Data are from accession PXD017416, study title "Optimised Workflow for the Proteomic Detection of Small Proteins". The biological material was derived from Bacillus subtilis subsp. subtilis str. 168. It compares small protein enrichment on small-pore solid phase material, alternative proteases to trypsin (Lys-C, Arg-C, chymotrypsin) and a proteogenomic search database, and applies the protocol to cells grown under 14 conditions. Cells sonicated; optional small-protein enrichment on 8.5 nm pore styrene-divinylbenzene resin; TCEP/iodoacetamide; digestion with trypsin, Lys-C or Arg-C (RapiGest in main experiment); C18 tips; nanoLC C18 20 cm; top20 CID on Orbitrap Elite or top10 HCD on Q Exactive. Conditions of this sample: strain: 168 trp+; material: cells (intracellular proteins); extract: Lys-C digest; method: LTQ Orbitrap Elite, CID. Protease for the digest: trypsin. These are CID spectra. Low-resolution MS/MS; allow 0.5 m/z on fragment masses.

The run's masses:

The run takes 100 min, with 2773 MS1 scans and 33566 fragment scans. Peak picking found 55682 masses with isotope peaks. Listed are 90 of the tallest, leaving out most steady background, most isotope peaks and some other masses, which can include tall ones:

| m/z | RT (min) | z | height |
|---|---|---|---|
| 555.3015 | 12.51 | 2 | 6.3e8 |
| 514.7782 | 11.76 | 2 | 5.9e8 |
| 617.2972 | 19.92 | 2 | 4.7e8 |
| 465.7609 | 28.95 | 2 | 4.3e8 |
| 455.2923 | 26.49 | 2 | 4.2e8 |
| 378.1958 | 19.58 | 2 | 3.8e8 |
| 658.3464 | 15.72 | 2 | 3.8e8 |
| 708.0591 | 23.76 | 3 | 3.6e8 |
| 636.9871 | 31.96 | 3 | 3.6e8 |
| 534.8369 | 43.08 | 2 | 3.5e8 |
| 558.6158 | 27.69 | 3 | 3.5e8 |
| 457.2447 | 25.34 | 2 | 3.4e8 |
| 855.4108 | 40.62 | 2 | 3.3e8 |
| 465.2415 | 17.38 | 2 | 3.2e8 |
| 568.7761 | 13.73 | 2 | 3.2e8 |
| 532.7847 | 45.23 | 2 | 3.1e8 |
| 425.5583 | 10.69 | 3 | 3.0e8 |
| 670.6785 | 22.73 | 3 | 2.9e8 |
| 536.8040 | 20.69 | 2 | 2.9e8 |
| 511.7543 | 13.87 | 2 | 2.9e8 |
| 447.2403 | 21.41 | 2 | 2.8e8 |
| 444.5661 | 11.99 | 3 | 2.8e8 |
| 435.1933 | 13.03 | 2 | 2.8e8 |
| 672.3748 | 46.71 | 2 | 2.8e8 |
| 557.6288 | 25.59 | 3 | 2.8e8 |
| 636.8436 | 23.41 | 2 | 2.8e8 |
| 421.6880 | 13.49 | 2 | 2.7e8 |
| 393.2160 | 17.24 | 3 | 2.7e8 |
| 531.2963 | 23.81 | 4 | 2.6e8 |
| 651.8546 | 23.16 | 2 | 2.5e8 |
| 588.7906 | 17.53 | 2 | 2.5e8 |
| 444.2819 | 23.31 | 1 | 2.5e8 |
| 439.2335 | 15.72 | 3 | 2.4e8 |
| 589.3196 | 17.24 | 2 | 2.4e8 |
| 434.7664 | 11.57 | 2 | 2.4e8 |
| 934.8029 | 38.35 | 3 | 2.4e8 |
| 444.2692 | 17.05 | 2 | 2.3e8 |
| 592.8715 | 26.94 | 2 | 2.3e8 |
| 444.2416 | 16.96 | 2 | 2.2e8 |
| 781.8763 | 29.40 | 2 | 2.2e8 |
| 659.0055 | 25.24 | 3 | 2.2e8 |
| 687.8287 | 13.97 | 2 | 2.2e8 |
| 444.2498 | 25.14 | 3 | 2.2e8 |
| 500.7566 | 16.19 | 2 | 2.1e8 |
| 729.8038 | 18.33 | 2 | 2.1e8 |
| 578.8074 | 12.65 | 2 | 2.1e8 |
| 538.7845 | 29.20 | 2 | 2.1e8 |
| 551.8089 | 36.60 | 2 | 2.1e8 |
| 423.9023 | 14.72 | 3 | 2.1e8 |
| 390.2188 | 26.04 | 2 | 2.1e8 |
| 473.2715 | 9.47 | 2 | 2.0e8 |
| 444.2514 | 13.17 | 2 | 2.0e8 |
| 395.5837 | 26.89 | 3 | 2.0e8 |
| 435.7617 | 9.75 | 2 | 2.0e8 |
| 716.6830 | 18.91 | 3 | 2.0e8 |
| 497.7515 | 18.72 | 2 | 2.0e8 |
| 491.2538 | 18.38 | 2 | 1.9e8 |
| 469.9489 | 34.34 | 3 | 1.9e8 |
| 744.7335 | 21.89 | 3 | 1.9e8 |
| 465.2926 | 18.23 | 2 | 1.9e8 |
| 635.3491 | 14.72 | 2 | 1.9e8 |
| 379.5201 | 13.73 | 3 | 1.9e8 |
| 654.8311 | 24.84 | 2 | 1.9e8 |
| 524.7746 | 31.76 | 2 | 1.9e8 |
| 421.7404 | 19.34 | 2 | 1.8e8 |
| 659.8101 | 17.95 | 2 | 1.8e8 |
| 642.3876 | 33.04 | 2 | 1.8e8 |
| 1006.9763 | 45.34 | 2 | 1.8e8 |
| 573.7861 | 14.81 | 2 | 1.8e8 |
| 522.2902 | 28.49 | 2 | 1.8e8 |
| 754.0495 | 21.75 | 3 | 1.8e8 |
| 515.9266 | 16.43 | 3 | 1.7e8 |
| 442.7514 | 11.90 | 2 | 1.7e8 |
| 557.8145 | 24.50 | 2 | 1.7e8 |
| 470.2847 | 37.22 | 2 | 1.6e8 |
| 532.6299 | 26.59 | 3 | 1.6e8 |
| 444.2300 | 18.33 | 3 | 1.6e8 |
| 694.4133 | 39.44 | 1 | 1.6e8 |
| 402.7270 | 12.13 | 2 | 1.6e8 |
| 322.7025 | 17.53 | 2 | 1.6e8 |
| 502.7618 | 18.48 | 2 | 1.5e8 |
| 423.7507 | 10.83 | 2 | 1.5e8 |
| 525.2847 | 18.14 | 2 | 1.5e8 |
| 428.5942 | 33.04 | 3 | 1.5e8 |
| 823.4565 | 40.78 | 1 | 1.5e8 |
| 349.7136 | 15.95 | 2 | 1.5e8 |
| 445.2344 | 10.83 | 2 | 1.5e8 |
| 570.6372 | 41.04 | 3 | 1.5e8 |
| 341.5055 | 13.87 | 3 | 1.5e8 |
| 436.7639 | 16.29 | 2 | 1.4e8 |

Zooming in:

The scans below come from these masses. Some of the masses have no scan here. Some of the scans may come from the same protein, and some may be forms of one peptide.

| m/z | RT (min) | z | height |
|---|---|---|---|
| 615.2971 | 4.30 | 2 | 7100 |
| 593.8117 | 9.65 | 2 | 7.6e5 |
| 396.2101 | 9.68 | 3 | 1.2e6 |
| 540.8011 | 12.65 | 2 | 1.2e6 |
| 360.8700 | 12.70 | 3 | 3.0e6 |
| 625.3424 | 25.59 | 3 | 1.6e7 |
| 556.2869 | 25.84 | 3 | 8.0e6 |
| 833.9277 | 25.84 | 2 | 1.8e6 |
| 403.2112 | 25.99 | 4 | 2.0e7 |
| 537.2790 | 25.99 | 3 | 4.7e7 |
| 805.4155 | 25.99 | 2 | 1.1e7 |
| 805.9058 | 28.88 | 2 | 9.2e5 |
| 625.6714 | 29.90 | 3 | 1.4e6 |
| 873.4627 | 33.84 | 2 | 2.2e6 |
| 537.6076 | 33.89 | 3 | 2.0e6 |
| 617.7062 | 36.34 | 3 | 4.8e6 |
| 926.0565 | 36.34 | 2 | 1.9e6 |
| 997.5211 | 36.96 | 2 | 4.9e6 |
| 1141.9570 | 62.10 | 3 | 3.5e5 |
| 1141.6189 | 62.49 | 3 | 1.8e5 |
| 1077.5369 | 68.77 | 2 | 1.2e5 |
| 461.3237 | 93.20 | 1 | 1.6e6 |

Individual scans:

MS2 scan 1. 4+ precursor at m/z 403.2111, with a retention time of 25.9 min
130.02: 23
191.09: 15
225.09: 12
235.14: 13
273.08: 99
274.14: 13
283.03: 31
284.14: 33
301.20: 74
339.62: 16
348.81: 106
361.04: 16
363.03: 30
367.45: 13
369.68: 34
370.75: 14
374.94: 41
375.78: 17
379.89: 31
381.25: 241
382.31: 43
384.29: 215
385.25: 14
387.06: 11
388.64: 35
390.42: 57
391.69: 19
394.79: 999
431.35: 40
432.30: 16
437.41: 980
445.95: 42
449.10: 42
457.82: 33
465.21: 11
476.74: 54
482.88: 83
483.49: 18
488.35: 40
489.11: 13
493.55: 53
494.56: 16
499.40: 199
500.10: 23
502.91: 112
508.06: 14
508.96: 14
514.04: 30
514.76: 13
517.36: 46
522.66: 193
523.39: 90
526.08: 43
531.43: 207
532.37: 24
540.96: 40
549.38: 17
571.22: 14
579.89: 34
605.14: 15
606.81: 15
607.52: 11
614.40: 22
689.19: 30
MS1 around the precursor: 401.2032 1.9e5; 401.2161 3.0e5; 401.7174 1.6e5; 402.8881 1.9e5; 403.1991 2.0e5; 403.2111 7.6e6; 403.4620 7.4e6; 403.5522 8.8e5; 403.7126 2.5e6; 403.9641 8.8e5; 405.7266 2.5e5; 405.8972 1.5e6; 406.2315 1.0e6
Peaks accounted for: 381.25 -> y3 +PHK | 348.81 -> y6(2+) +FPA | 540.96 -> y9(2+) +IRD | 437.41 -> y11(3+) +TQ | 499.40 -> y12(3+) +W | 301.20 -> b2 +NW | 457.82 -> b7(2+) | 531.43 -> b8(2+) +F | 579.89 -> b9(2+) +P | 384.29 -> b3-18 | 273.08 -> a2 | 522.66 -> b8-18(2+) or b8-17(2+) | 382.31 -> y3 13C | 385.25 -> b3-18 13C
Best match: NWTQIRDFPAPHK, 99%

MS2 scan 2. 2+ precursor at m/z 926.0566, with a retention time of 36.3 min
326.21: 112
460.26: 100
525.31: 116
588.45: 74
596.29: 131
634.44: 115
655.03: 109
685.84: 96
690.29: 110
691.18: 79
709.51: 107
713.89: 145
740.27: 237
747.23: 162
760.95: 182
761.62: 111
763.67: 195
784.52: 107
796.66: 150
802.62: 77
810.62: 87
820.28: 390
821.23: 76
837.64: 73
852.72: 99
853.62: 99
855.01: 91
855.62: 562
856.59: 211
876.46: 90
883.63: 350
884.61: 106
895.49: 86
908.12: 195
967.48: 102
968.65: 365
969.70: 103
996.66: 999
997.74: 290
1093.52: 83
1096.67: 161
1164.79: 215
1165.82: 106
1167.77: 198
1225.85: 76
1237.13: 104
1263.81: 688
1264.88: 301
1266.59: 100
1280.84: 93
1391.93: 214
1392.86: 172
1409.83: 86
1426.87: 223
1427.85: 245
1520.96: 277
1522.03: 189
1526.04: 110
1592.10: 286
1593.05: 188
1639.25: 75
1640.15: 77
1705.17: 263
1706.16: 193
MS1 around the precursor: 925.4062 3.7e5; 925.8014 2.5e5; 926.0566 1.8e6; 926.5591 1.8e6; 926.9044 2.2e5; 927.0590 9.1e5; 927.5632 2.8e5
Peaks accounted for: 460.26 -> y4 | 588.45 -> y5 +Q | 855.62 -> y8 +PAV | 968.65 -> y9 +I | 1225.85 -> y11 +TR | 1426.87 -> y14 +GGS | 713.89 -> y14(2+) | 1526.04 -> y15 +V | 763.67 -> y15(2+) | 820.28 -> y16(2+) +L | 326.21 -> b3 +VIL | 883.63 -> b9 | 996.66 -> b10 +I | 1164.79 -> b12 +PA | 1263.81 -> b13 +V | 1391.93 -> b14 +Q | 1520.96 -> b15 +E | 1592.10 -> b16 +A | 796.66 -> b16(2+) | 1705.17 -> b17 +I | 837.64 -> y8-18 | 1409.83 -> y14-17 | 709.51 -> b8-18 | 856.59 -> y8 13C | 884.61 -> b9 13C | 969.70 -> y9 13C | 997.74 -> b10 13C | 1165.82 -> b12 13C | 1264.88 -> b13 13C | 1392.86 -> b14 13C | 1427.85 -> y14 13C | 1522.03 -> b15 13C | 1593.05 -> b16 13C | 1706.16 -> b17 13C
Best match: VILVGGSTRIPAVQEAIK, 99%

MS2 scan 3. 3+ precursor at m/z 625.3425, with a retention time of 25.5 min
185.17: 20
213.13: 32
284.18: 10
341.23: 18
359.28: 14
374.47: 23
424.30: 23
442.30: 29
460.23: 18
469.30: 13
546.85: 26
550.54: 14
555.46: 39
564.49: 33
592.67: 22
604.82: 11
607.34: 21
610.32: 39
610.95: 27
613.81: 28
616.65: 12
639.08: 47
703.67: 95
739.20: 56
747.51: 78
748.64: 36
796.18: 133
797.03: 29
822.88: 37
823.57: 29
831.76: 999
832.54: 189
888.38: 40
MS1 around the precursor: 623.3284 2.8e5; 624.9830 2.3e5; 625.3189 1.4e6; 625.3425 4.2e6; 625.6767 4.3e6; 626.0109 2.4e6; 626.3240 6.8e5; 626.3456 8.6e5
Peaks accounted for: 747.51 -> y7 | 374.47 -> y7(2+) | 610.32 -> y11(2+) | 639.08 -> y12(2+) +G | 703.67 -> y13(2+) +E | 739.20 -> y14(2+) +A | 796.18 -> y15(2+) +N | 831.76 -> y16(2+) +A | 213.13 -> b2 +VI | 284.18 -> b3 +A | 469.30 -> b5 +NA | 564.49 -> b11(2+) | 555.46 -> b11-18(2+) | 748.64 -> y7 13C
Best match: VIANAEGNRTTPSVVAFK, 99%

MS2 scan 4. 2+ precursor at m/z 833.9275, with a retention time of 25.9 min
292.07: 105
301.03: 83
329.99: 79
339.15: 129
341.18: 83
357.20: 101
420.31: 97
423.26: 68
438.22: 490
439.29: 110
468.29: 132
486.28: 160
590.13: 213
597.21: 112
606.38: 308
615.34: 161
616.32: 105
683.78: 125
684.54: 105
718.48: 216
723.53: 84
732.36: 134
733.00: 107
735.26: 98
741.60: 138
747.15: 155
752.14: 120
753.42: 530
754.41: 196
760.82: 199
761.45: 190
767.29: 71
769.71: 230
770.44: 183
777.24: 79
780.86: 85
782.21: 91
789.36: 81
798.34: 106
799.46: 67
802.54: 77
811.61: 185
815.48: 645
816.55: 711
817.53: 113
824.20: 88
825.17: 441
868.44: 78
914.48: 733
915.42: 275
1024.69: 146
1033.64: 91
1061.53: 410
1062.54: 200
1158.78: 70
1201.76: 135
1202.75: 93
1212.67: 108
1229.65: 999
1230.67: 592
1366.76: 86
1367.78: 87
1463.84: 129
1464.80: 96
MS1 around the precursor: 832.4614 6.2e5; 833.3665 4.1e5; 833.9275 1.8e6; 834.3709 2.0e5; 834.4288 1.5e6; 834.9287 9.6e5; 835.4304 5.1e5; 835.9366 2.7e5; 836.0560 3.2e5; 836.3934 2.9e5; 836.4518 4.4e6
Peaks accounted for: 341.18 -> y2 +H[Carbamidomethyl]K | 438.22 -> y3 +P | 606.38 -> y5 +PA | 753.42 -> y6 +F | 868.44 -> y7 +D | 1024.69 -> y8 +R | 1366.76 -> y11 +TQI | 777.24 -> y12(2+) +W | 301.03 -> b2 +NW | 799.46 -> b6 | 914.48 -> b7 +D | 1061.53 -> b8 +F | 1158.78 -> b9 +P | 1229.65 -> b10 +A | 420.31 -> y3-18 | 1212.67 -> b10-17 | 615.34 -> a5 | 825.17 -> p-18(2+) | 439.29 -> y3 13C | 754.41 -> y6 13C | 915.42 -> b7 13C | 1062.54 -> b8 13C | 1230.67 -> b10 13C | 1367.78 -> y11 13C
Best match: NWTQIRDFPAPH[Carbamidomethyl]K, 70%

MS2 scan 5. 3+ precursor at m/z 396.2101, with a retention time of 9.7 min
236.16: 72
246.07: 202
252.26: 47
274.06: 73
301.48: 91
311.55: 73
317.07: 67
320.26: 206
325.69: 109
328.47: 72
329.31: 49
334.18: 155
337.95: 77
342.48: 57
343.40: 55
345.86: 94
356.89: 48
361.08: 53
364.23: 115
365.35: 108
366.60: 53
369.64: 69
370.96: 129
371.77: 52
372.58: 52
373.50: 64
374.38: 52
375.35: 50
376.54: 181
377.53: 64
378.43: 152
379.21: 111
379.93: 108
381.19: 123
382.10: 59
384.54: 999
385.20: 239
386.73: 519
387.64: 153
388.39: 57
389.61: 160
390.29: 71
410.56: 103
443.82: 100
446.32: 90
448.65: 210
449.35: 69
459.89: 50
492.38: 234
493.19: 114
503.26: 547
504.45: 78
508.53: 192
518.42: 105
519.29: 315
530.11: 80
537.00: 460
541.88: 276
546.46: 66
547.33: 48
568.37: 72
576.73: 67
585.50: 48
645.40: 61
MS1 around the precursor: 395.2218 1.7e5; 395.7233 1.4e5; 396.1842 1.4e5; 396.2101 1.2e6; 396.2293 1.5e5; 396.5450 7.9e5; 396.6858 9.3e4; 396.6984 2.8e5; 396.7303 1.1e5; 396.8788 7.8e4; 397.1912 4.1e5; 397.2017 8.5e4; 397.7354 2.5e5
Peaks accounted for: 446.32 -> y4 | 503.26 -> y5 +G | 443.82 -> y8(2+) +RQV | 508.53 -> y9(2+) +E | 537.00 -> y10(2+) +G | 504.45 -> y5 13C
Best match: NGERQVGEVAK, 98%

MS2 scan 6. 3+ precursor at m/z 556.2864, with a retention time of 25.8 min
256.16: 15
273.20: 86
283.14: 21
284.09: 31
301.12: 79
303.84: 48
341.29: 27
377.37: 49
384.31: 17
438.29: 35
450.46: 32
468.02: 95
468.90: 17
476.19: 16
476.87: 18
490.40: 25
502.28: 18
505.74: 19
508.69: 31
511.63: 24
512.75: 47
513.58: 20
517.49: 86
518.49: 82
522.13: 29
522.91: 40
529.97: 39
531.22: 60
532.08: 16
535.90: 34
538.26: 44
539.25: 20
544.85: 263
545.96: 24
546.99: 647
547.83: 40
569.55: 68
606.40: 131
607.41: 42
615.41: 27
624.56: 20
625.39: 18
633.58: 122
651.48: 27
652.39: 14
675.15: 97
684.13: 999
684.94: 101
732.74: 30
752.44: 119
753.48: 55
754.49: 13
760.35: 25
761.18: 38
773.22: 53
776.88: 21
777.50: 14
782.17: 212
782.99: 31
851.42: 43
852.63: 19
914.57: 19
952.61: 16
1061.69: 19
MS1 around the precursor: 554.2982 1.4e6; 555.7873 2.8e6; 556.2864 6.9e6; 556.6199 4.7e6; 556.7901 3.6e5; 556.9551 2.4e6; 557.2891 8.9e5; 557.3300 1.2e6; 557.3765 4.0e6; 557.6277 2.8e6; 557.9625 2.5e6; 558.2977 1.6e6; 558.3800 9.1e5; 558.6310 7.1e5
Against scan 1, the neutral mass is about 57.02 Da heavier. Shared peaks include scan 1's b2 and b8(2+). Shifted by that mass, divided by the ion's charge: that scan's y3 to 438.29, y6(2+) to 377.37, y9(2+) to 569.55.
Peaks accounted for: 341.29 -> y2 +H[Carbamidomethyl]K | 438.29 -> y3 +P | 606.40 -> y5 +PA | 303.84 -> y5(2+) | 377.37 -> y6(2+) +F | 569.55 -> y9(2+) +IRD | 633.58 -> y10(2+) +Q | 684.13 -> y11(2+) +T | 776.88 -> y12(2+) +W | 301.12 -> b2 +NW | 531.22 -> b8(2+) | 761.18 -> b12(2+) | 675.15 -> y11-18(2+) | 283.14 -> b2-18 | 273.20 -> a2 | 607.41 -> y5 13C
Best match: NWTQIRDFPAPH[Carbamidomethyl]K, 75%

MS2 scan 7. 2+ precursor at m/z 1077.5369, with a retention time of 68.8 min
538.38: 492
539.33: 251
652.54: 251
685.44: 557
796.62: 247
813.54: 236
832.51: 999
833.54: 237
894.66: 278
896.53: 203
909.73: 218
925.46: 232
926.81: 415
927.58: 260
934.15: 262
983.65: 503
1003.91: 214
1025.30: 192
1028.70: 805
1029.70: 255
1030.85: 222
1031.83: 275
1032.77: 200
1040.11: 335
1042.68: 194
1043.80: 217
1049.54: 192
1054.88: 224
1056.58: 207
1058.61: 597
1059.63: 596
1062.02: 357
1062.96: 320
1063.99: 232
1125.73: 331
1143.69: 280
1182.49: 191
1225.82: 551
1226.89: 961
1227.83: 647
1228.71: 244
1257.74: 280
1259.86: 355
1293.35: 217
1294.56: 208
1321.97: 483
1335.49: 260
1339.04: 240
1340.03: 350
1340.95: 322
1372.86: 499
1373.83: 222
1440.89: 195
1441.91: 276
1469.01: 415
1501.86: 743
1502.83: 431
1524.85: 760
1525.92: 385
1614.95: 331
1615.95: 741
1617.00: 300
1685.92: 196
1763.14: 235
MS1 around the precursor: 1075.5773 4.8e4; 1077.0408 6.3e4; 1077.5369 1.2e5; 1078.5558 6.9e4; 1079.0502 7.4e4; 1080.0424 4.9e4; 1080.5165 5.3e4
Peaks accounted for: 538.38 -> y4 | 685.44 -> y5 +F | 832.51 -> y6 +F | 1028.70 -> y8 +PV | 1143.69 -> y9 +D | 1257.74 -> y10 +N | 1372.86 -> y11 +D | 1501.86 -> y12 +E | 1614.95 -> y13 +I | 1685.92 -> y14 +A | 652.54 -> b7 | 896.53 -> b9 +ED | 1125.73 -> b11 +ND | 1321.97 -> b13 +PV | 1469.01 -> b14 +F | 1615.95 -> b15 +F | 1763.14 -> b16 +F | 833.54 -> y6 13C | 1029.70 -> y8 13C | 1373.83 -> y11 13C | 1502.83 -> y12 13C | 1617.00 -> b15 13C
Best match: GLLLAAIEDNDPVFFFEDK with an M+1 precursor, 90%

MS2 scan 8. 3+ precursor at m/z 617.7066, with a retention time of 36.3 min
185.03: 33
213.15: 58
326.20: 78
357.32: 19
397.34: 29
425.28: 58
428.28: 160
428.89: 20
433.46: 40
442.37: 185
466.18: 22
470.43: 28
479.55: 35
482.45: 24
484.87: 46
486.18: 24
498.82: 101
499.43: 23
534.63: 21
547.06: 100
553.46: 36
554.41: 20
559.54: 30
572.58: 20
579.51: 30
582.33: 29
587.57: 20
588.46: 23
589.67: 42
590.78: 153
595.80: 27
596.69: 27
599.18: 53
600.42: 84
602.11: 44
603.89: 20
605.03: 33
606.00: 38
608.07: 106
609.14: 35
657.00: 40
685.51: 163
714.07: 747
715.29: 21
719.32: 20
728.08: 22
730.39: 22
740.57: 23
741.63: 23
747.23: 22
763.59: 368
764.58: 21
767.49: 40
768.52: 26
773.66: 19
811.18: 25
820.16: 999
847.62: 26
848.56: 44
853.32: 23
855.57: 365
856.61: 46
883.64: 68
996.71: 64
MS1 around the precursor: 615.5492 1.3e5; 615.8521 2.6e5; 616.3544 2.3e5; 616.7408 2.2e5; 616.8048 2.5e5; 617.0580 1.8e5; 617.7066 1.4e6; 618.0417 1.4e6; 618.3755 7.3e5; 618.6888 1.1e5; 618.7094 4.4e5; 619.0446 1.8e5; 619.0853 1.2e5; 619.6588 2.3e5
The same neutral mass as scan 2, at another charge and at about the same time. Recurring here: that scan's b3, b9, b10, y5, y8, y14(2+), y15(2+) and y16(2+).
Peaks accounted for: 588.46 -> y5 | 855.57 -> y8 +PAV | 428.28 -> y8(2+) | 484.87 -> y9(2+) +I | 657.00 -> y12(2+) +STR | 685.51 -> y13(2+) +G | 714.07 -> y14(2+) +G | 763.59 -> y15(2+) +V | 820.16 -> y16(2+) +L | 213.15 -> b2 +VI | 326.20 -> b3 +L | 425.28 -> b4 +V | 482.45 -> b5 +G | 883.64 -> b9 | 996.71 -> b10 +I | 498.82 -> b10(2+) | 442.37 -> b9(2+) or y4-18 | 547.06 -> y16(3+) or b11(2+) | 856.61 -> y8 13C
Best match: VILVGGSTRIPAVQEAIK, 99%

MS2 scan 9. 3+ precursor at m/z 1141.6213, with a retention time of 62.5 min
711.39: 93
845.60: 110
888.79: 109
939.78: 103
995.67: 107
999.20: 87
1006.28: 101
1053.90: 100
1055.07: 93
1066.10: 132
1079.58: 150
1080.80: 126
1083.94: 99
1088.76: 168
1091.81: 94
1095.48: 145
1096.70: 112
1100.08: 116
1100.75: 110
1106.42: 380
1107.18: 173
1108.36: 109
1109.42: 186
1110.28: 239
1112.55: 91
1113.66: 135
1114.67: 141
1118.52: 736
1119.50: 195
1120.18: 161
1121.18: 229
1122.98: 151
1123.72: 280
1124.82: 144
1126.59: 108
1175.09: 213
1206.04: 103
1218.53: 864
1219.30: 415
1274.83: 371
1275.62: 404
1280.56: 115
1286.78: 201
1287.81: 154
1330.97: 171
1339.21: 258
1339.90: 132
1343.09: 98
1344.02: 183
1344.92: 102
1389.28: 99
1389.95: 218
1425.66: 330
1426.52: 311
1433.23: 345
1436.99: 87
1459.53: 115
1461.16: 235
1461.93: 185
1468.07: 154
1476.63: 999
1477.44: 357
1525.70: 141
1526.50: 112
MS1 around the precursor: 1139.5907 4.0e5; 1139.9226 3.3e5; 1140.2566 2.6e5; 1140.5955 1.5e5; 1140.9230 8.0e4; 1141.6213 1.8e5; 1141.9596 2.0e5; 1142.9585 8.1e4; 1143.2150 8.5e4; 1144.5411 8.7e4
Peaks accounted for: 939.78 -> y18(2+) | 1118.52 -> y21(2+) +PFI | 1218.53 -> y23(2+) +SL | 1274.83 -> y24(2+) +I | 1389.28 -> y26(2+) +TQ | 1433.23 -> y27(2+) +S | 1476.63 -> y28(2+) +S | 1525.70 -> b30(2+) or y29(2+)
Best match: DLSGVSSTQISLPFITAGEAGPLHLELTLTRAK, 90%

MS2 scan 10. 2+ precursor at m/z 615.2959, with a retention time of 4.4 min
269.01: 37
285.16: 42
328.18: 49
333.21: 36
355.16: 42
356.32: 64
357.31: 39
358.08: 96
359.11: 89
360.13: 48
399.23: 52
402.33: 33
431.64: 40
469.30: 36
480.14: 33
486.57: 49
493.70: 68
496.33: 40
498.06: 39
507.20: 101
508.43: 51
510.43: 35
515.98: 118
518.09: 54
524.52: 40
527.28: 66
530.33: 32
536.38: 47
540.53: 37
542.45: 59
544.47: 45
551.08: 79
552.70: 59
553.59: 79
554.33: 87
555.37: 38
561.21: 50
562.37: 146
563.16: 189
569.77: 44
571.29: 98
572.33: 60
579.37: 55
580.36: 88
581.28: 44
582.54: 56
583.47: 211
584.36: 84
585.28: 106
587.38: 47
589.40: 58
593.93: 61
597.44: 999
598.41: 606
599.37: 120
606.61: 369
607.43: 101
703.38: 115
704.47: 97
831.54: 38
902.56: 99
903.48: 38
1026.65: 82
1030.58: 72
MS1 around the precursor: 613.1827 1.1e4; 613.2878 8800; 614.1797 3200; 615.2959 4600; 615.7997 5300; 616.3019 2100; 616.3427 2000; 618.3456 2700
Peaks accounted for: 333.21 -> y3 +EGK | 589.40 -> y6 +ANA | 703.38 -> y8 +GG | 831.54 -> y9 +Q | 902.56 -> y10 +A | 1030.58 -> y11 +Q | 515.98 -> y11(2+) | 328.18 -> b3 +AQQ | 399.23 -> b4 +A | 527.28 -> b5 +Q | 584.36 -> b6 +G | 1026.65 -> b11 | 510.43 -> b5-17 | 606.61 -> p-18(2+) | 903.48 -> y10 13C
Best match: AQQAQGGANAEGK, 99%

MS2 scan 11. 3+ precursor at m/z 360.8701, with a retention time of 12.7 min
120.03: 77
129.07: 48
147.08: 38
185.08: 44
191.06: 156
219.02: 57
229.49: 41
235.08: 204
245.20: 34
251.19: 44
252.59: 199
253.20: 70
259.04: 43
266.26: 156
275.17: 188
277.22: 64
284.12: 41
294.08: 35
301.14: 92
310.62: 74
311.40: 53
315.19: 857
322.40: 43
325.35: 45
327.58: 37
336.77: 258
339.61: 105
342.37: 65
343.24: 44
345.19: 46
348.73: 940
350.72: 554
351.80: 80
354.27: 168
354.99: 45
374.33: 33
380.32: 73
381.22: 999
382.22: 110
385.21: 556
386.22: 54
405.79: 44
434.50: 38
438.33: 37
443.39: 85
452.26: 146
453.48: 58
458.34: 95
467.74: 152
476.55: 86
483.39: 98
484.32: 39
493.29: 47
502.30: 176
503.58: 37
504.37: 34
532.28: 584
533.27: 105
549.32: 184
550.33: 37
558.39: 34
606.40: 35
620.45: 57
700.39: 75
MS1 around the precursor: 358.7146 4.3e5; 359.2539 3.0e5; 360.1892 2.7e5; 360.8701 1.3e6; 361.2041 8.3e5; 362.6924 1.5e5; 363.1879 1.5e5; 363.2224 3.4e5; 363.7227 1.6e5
Relative to scan 1, the neutral mass is about 529.23 Da lighter. The peaks in common include scan 1's y3 and y6(2+). Shifted by that mass, divided by the ion's charge: that scan's b9(2+) to 315.19 (b5(2+) here).
Peaks accounted for: 147.08 -> y1 +K | 284.12 -> y2 +H | 381.22 -> y3 +P | 191.06 -> y3(2+) | 452.26 -> y4 +A | 549.32 -> y5 +P | 275.17 -> y5(2+) | 348.73 -> y6(2+) +F | 385.21 -> b3 +IRD | 532.28 -> b4 +F | 315.19 -> b5(2+) +P | 700.39 -> b6 +A | 350.72 -> b6(2+) | 467.74 -> b8(2+) +PH | 129.07 -> y1-18 | 253.20 -> b2-17 | 120.03 -> Imm-F | 382.22 -> y3 13C | 386.22 -> b3 13C | 533.27 -> b4 13C | 550.33 -> y5 13C
Best match: IRDFPAPHK, 99%

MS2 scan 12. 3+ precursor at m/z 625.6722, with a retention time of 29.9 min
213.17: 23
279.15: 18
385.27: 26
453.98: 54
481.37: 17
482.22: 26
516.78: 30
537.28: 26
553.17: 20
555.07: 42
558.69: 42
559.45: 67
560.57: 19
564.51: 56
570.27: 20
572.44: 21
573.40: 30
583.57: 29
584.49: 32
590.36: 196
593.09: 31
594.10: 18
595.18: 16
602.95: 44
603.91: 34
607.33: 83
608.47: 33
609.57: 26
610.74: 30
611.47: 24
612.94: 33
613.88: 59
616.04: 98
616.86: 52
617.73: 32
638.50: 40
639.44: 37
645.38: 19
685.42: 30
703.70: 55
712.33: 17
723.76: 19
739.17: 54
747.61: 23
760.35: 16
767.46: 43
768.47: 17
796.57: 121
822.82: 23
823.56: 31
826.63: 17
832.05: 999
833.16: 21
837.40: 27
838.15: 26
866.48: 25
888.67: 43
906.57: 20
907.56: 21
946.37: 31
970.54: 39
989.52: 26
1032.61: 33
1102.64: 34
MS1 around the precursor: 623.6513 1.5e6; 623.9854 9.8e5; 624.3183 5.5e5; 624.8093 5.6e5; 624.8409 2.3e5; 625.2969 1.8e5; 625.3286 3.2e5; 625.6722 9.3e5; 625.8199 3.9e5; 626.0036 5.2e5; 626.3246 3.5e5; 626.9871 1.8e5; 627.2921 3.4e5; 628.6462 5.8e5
Against scan 3, this peptide measures about 0.99 Da heavier. Recurring here: that scan's b2, y15(2+) and y16(2+).
Peaks accounted for: 796.57 -> y15(2+) | 832.05 -> y16(2+) +A | 888.67 -> y17(2+) +I | 213.17 -> b2 +VI
Best match: VIANAEGN[Deamidated]RTTPSVVAFK, 85% or VIAN[Deamidated]AEGNRTTPSVVAFK, 10%

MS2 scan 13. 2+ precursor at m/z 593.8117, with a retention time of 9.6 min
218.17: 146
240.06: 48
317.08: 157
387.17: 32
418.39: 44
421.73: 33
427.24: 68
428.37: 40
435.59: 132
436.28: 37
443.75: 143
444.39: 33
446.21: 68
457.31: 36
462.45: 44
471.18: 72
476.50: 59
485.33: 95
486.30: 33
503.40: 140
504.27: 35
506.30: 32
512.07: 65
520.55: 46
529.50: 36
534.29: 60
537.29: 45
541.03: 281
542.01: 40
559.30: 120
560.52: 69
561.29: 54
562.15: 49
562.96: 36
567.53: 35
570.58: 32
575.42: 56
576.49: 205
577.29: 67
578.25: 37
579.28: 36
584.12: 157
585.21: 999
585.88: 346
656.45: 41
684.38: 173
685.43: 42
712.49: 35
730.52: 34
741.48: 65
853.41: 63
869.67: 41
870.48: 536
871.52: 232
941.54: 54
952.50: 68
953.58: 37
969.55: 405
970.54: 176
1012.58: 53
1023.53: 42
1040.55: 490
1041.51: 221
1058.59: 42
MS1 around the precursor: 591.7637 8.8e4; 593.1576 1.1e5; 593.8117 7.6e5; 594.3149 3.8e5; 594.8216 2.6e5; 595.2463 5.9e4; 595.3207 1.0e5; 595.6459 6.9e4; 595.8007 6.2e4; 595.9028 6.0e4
The same neutral mass as scan 5, at another charge and at about the same time. Recurring here: that scan's y4, y5 and y8(2+).
Peaks accounted for: 218.17 -> y2 +AK | 317.08 -> y3 +V | 446.21 -> y4 +E | 503.40 -> y5 +G | 730.52 -> y7 +QV | 443.75 -> y8(2+) +R | 457.31 -> b4 | 684.38 -> b6 +QV | 741.48 -> b7 +G | 870.48 -> b8 +E | 969.55 -> b9 +V | 1040.55 -> b10 +A | 712.49 -> y7-18 | 853.41 -> b8-17 | 952.50 -> b9-17 | 1023.53 -> b10-17 | 941.54 -> a9 | 1012.58 -> a10 | 485.33 -> y5-18 or b9(2+) | 504.27 -> y5 13C | 685.43 -> b6 13C | 871.52 -> b8 13C | 953.58 -> b9-17 13C | 970.54 -> b9 13C | 1041.51 -> b10 13C
Best match: NGERQVGEVAK, 99%

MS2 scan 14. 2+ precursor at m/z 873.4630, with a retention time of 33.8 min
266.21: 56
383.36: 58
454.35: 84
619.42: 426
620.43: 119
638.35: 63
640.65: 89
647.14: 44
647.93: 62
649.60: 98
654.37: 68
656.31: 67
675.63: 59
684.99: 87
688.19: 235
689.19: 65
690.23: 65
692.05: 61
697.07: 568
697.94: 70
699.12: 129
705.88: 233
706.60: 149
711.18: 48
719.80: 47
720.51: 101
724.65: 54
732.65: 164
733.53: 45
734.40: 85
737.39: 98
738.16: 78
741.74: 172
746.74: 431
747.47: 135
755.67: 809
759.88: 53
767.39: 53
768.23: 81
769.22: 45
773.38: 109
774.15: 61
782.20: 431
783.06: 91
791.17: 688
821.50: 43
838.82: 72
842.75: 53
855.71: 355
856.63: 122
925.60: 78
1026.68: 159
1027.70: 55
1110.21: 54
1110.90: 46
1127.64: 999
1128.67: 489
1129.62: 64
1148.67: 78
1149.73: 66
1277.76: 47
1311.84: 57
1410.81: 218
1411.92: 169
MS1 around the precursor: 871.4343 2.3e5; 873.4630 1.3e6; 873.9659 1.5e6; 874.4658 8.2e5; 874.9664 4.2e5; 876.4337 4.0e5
Peaks accounted for: 619.42 -> y6 | 720.51 -> y7 +T | 821.50 -> y8 +T | 1148.67 -> y11 +GNR | 1277.76 -> y12 +E | 767.39 -> y15(2+) +ANA | 925.60 -> b9 | 1026.68 -> b10 +T | 1127.64 -> b11 +T | 1311.84 -> b13 +PS | 1410.81 -> b14 +V | 705.88 -> b14(2+) | 755.67 -> b15(2+) +V | 791.17 -> b16(2+) +A | 266.21 -> b3-18 | 638.35 -> b7-17 | 620.43 -> y6 13C | 1027.70 -> b10 13C | 1128.67 -> b11 13C | 1149.73 -> y11 13C | 1411.92 -> b14 13C
Best match: VIANAEGNRTTPSVVAF, 99%

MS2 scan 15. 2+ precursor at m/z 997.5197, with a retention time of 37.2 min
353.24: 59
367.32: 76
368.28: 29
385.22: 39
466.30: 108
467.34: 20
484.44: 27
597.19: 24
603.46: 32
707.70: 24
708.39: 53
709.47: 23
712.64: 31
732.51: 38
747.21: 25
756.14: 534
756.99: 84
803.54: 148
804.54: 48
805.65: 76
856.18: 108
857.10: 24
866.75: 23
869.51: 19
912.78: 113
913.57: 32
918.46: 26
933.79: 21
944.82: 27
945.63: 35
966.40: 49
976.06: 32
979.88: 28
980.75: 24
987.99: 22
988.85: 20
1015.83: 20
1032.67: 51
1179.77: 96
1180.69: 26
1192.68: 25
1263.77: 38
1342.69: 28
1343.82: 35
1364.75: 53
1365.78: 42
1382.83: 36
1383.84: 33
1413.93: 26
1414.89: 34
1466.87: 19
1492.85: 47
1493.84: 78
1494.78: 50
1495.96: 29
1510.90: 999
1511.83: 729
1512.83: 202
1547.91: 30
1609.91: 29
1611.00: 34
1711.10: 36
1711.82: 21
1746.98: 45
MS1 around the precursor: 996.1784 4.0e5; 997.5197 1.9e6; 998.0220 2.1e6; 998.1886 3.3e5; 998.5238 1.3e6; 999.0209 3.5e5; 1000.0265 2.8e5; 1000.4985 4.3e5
Peaks accounted for: 603.46 -> y5 | 732.51 -> y6 +E | 803.54 -> y7 +A | 918.46 -> y8 +D | 1032.67 -> y9 +N | 1179.77 -> y10 +F | 1342.69 -> y11 +Y | 1413.93 -> y12 +A | 1510.90 -> y13 +P | 756.14 -> y13(2+) | 1609.91 -> y14 +V | 805.65 -> y14(2+) | 1711.10 -> y15 +T | 856.18 -> y15(2+) | 912.78 -> y16(2+) +I | 385.22 -> b4 | 484.44 -> b5 +V | 1547.91 -> b14 | 1746.98 -> b16 +QA | 1492.85 -> y13-18 | 1493.84 -> y13-17 | 367.32 -> b4-18 | 466.30 -> b5-18 | 467.34 -> b5-18 13C | 804.54 -> y7 13C | 1180.69 -> y10 13C | 1494.78 -> y13-17 13C | 1511.83 -> y13 13C | 1611.00 -> y14 13C
Best match: AVITVPAYFNDAERQATK, 99%

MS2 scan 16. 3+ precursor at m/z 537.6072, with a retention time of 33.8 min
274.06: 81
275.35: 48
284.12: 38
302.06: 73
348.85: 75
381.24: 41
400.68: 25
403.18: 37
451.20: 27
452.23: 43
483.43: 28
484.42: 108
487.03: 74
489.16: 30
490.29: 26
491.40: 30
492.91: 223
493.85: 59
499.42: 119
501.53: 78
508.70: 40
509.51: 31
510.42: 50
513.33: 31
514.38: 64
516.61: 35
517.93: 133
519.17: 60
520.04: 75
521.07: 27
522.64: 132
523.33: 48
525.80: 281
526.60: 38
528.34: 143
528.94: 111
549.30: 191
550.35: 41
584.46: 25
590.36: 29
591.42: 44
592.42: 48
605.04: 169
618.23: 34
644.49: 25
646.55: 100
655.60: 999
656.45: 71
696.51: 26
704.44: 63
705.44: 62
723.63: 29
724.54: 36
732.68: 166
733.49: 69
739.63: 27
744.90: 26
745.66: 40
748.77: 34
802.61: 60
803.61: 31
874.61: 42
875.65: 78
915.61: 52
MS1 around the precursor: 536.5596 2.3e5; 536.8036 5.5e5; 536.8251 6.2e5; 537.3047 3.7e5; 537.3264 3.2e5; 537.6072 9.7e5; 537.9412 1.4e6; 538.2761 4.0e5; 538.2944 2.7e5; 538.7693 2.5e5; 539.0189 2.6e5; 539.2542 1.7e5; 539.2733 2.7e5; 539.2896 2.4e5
Compared with scan 11, this peptide measures about 530.21 Da heavier. Recurring here: scan 11's y3, y4 and y5. Shifted by that mass, divided by the ion's charge: scan 11's b8(2+) to 732.68 (b12(2+) here).
Peaks accounted for: 381.24 -> y3 +PHK | 452.23 -> y4 +A | 549.30 -> y5 +P | 696.51 -> y6 +F | 484.42 -> y8(2+) +RD | 605.04 -> y10(2+) +QI | 655.60 -> y11(2+) +T | 499.42 -> y12(3+) +W | 302.06 -> b2 +N[Deamidated]W | 403.18 -> b3 +T | 732.68 -> b12(2+) | 646.55 -> y11-18(2+) | 274.06 -> a2 | 550.35 -> y5 13C
Best match: N[Deamidated]WTQIRDFPAPHK, 95%

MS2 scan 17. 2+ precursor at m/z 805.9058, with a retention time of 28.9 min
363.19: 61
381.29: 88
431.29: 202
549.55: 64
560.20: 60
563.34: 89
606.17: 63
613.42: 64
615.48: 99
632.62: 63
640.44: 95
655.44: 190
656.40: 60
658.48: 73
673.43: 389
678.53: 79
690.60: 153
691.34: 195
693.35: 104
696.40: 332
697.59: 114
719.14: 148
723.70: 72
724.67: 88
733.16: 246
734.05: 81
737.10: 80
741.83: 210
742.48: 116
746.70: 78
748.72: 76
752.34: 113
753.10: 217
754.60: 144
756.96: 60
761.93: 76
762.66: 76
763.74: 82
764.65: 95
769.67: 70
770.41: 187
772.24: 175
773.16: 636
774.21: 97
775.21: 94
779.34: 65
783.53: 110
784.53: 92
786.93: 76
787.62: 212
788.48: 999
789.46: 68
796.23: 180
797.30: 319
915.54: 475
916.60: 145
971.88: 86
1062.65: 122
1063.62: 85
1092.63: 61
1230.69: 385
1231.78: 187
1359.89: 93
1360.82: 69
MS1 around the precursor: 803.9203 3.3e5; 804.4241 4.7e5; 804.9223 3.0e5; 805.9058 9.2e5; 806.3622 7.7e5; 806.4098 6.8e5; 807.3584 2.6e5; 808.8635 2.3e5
The same neutral mass as scan 16, in a different charge state, but 5 min earlier. Shared peaks include scan 16's b12(2+), y3, y5 and y6.
Peaks accounted for: 381.29 -> y3 +PHK | 549.55 -> y5 +PA | 696.40 -> y6 +F | 748.72 -> y12(2+) | 915.54 -> b7 | 1062.65 -> b8 +F | 1230.69 -> b10 +PA | 733.16 -> b12(2+) +PH | 363.19 -> y3-18 | 678.53 -> y6-18 | 783.53 -> b6-17 | 655.44 -> y11(2+) or b11-18(2+) | 797.30 -> p-18(2+) | 697.59 -> y6 13C | 916.60 -> b7 13C | 1063.62 -> b8 13C | 1231.78 -> b10 13C
Best match: N[Deamidated]WTQIRDFPAPHK, 80% or NWTQ[Deamidated]IRDFPAPHK, 15%

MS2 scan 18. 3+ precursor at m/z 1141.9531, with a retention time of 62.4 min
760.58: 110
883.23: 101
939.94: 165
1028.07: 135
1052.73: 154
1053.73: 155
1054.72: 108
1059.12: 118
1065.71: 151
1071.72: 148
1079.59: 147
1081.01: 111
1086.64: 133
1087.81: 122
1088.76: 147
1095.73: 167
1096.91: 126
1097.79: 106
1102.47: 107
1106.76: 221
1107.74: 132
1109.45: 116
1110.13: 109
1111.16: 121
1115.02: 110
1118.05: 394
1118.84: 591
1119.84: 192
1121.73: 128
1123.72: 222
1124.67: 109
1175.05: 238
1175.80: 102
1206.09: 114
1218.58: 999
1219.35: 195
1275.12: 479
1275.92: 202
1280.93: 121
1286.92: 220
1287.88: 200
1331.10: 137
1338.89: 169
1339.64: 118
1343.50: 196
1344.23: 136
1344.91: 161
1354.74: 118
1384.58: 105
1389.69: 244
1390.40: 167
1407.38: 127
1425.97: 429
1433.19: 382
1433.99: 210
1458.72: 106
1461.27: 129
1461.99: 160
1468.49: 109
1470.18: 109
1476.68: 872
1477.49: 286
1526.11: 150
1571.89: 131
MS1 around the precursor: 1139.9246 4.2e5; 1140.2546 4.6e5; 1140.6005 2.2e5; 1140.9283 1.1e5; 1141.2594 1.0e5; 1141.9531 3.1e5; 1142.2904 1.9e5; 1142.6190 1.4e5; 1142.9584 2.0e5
Peaks accounted for: 1118.05 -> y21(2+) | 1175.05 -> y22(2+) +L | 1218.58 -> y23(2+) +S | 1275.12 -> y24(2+) +I | 1339.64 -> y25(2+) +Q[Deamidated] | 1389.69 -> y26(2+) +T | 1433.19 -> y27(2+) +S | 1476.68 -> y28(2+) +S | 1065.71 -> b22(2+) | 1526.11 -> b30(2+) or y29(2+)
Best match: DLSGVSSTQ[Deamidated]ISLPFITAGEAGPLHLELTLTRAK, 30% or DLSGVSSTQISLPFITAGEAGPLHLELTLTRAK with an M+1 precursor, 5%

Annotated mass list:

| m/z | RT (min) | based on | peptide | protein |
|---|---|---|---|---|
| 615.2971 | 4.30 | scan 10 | AQQAQGGANAEGK | dnaK |
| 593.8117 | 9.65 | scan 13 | NGERQVGEVAK | dnaK |
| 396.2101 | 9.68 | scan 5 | NGERQVGEVAK | dnaK |
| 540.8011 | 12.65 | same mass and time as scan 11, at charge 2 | IRDFPAPHK | lutB |
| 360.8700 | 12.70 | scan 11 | IRDFPAPHK | lutB |
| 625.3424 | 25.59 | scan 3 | VIANAEGNRTTPSVVAFK | dnaK |
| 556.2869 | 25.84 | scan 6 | NWTQIRDFPAPH[Carbamidomethyl]K (uncertain) | lutB, if the peptide is right |
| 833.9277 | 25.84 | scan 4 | NWTQIRDFPAPH[Carbamidomethyl]K (uncertain) | lutB, if the peptide is right |
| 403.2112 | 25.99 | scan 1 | NWTQIRDFPAPHK | lutB |
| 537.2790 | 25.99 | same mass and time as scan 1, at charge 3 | NWTQIRDFPAPHK | lutB |
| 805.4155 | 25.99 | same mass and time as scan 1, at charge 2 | NWTQIRDFPAPHK | lutB |
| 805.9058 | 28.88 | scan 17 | N[Deamidated]WTQIRDFPAPHK (site uncertain) | lutB |
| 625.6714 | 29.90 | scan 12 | VIANAEGN[Deamidated]RTTPSVVAFK (site uncertain) | dnaK |
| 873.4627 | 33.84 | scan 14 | VIANAEGNRTTPSVVAF | dnaK |
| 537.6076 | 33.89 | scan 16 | N[Deamidated]WTQIRDFPAPHK | lutB |
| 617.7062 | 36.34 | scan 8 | VILVGGSTRIPAVQEAIK | dnaK |
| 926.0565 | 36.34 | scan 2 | VILVGGSTRIPAVQEAIK | dnaK |
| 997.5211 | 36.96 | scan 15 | AVITVPAYFNDAERQATK | dnaK |
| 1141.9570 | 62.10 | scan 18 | DLSGVSSTQ[Deamidated]ISLPFITAGEAGPLHLELTLTRAK (only a guess) | dnaK, if the peptide is right |
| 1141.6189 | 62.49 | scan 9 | DLSGVSSTQISLPFITAGEAGPLHLELTLTRAK | dnaK |
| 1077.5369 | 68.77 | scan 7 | GLLLAAIEDNDPVFFFEDK with an M+1 precursor | acoB |
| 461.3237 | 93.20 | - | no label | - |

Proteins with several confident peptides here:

- Scans 1, 11, 16 and 17: 2 peptides of Lactate utilization protein B (lutB, O07021). These scans cover residues 447-459 of its 479 residues. Scans 4 and 6 may belong here too.
- Scans 2, 3, 5, 8, 9, 10, 12, 13, 14 and 15: 7 peptides of Chaperone protein DnaK (dnaK, P17820). These scans cover residues 26-54, 112-129, 242-274, 307-324 and 579-591 of its 611 residues. Scan 18 may belong here too.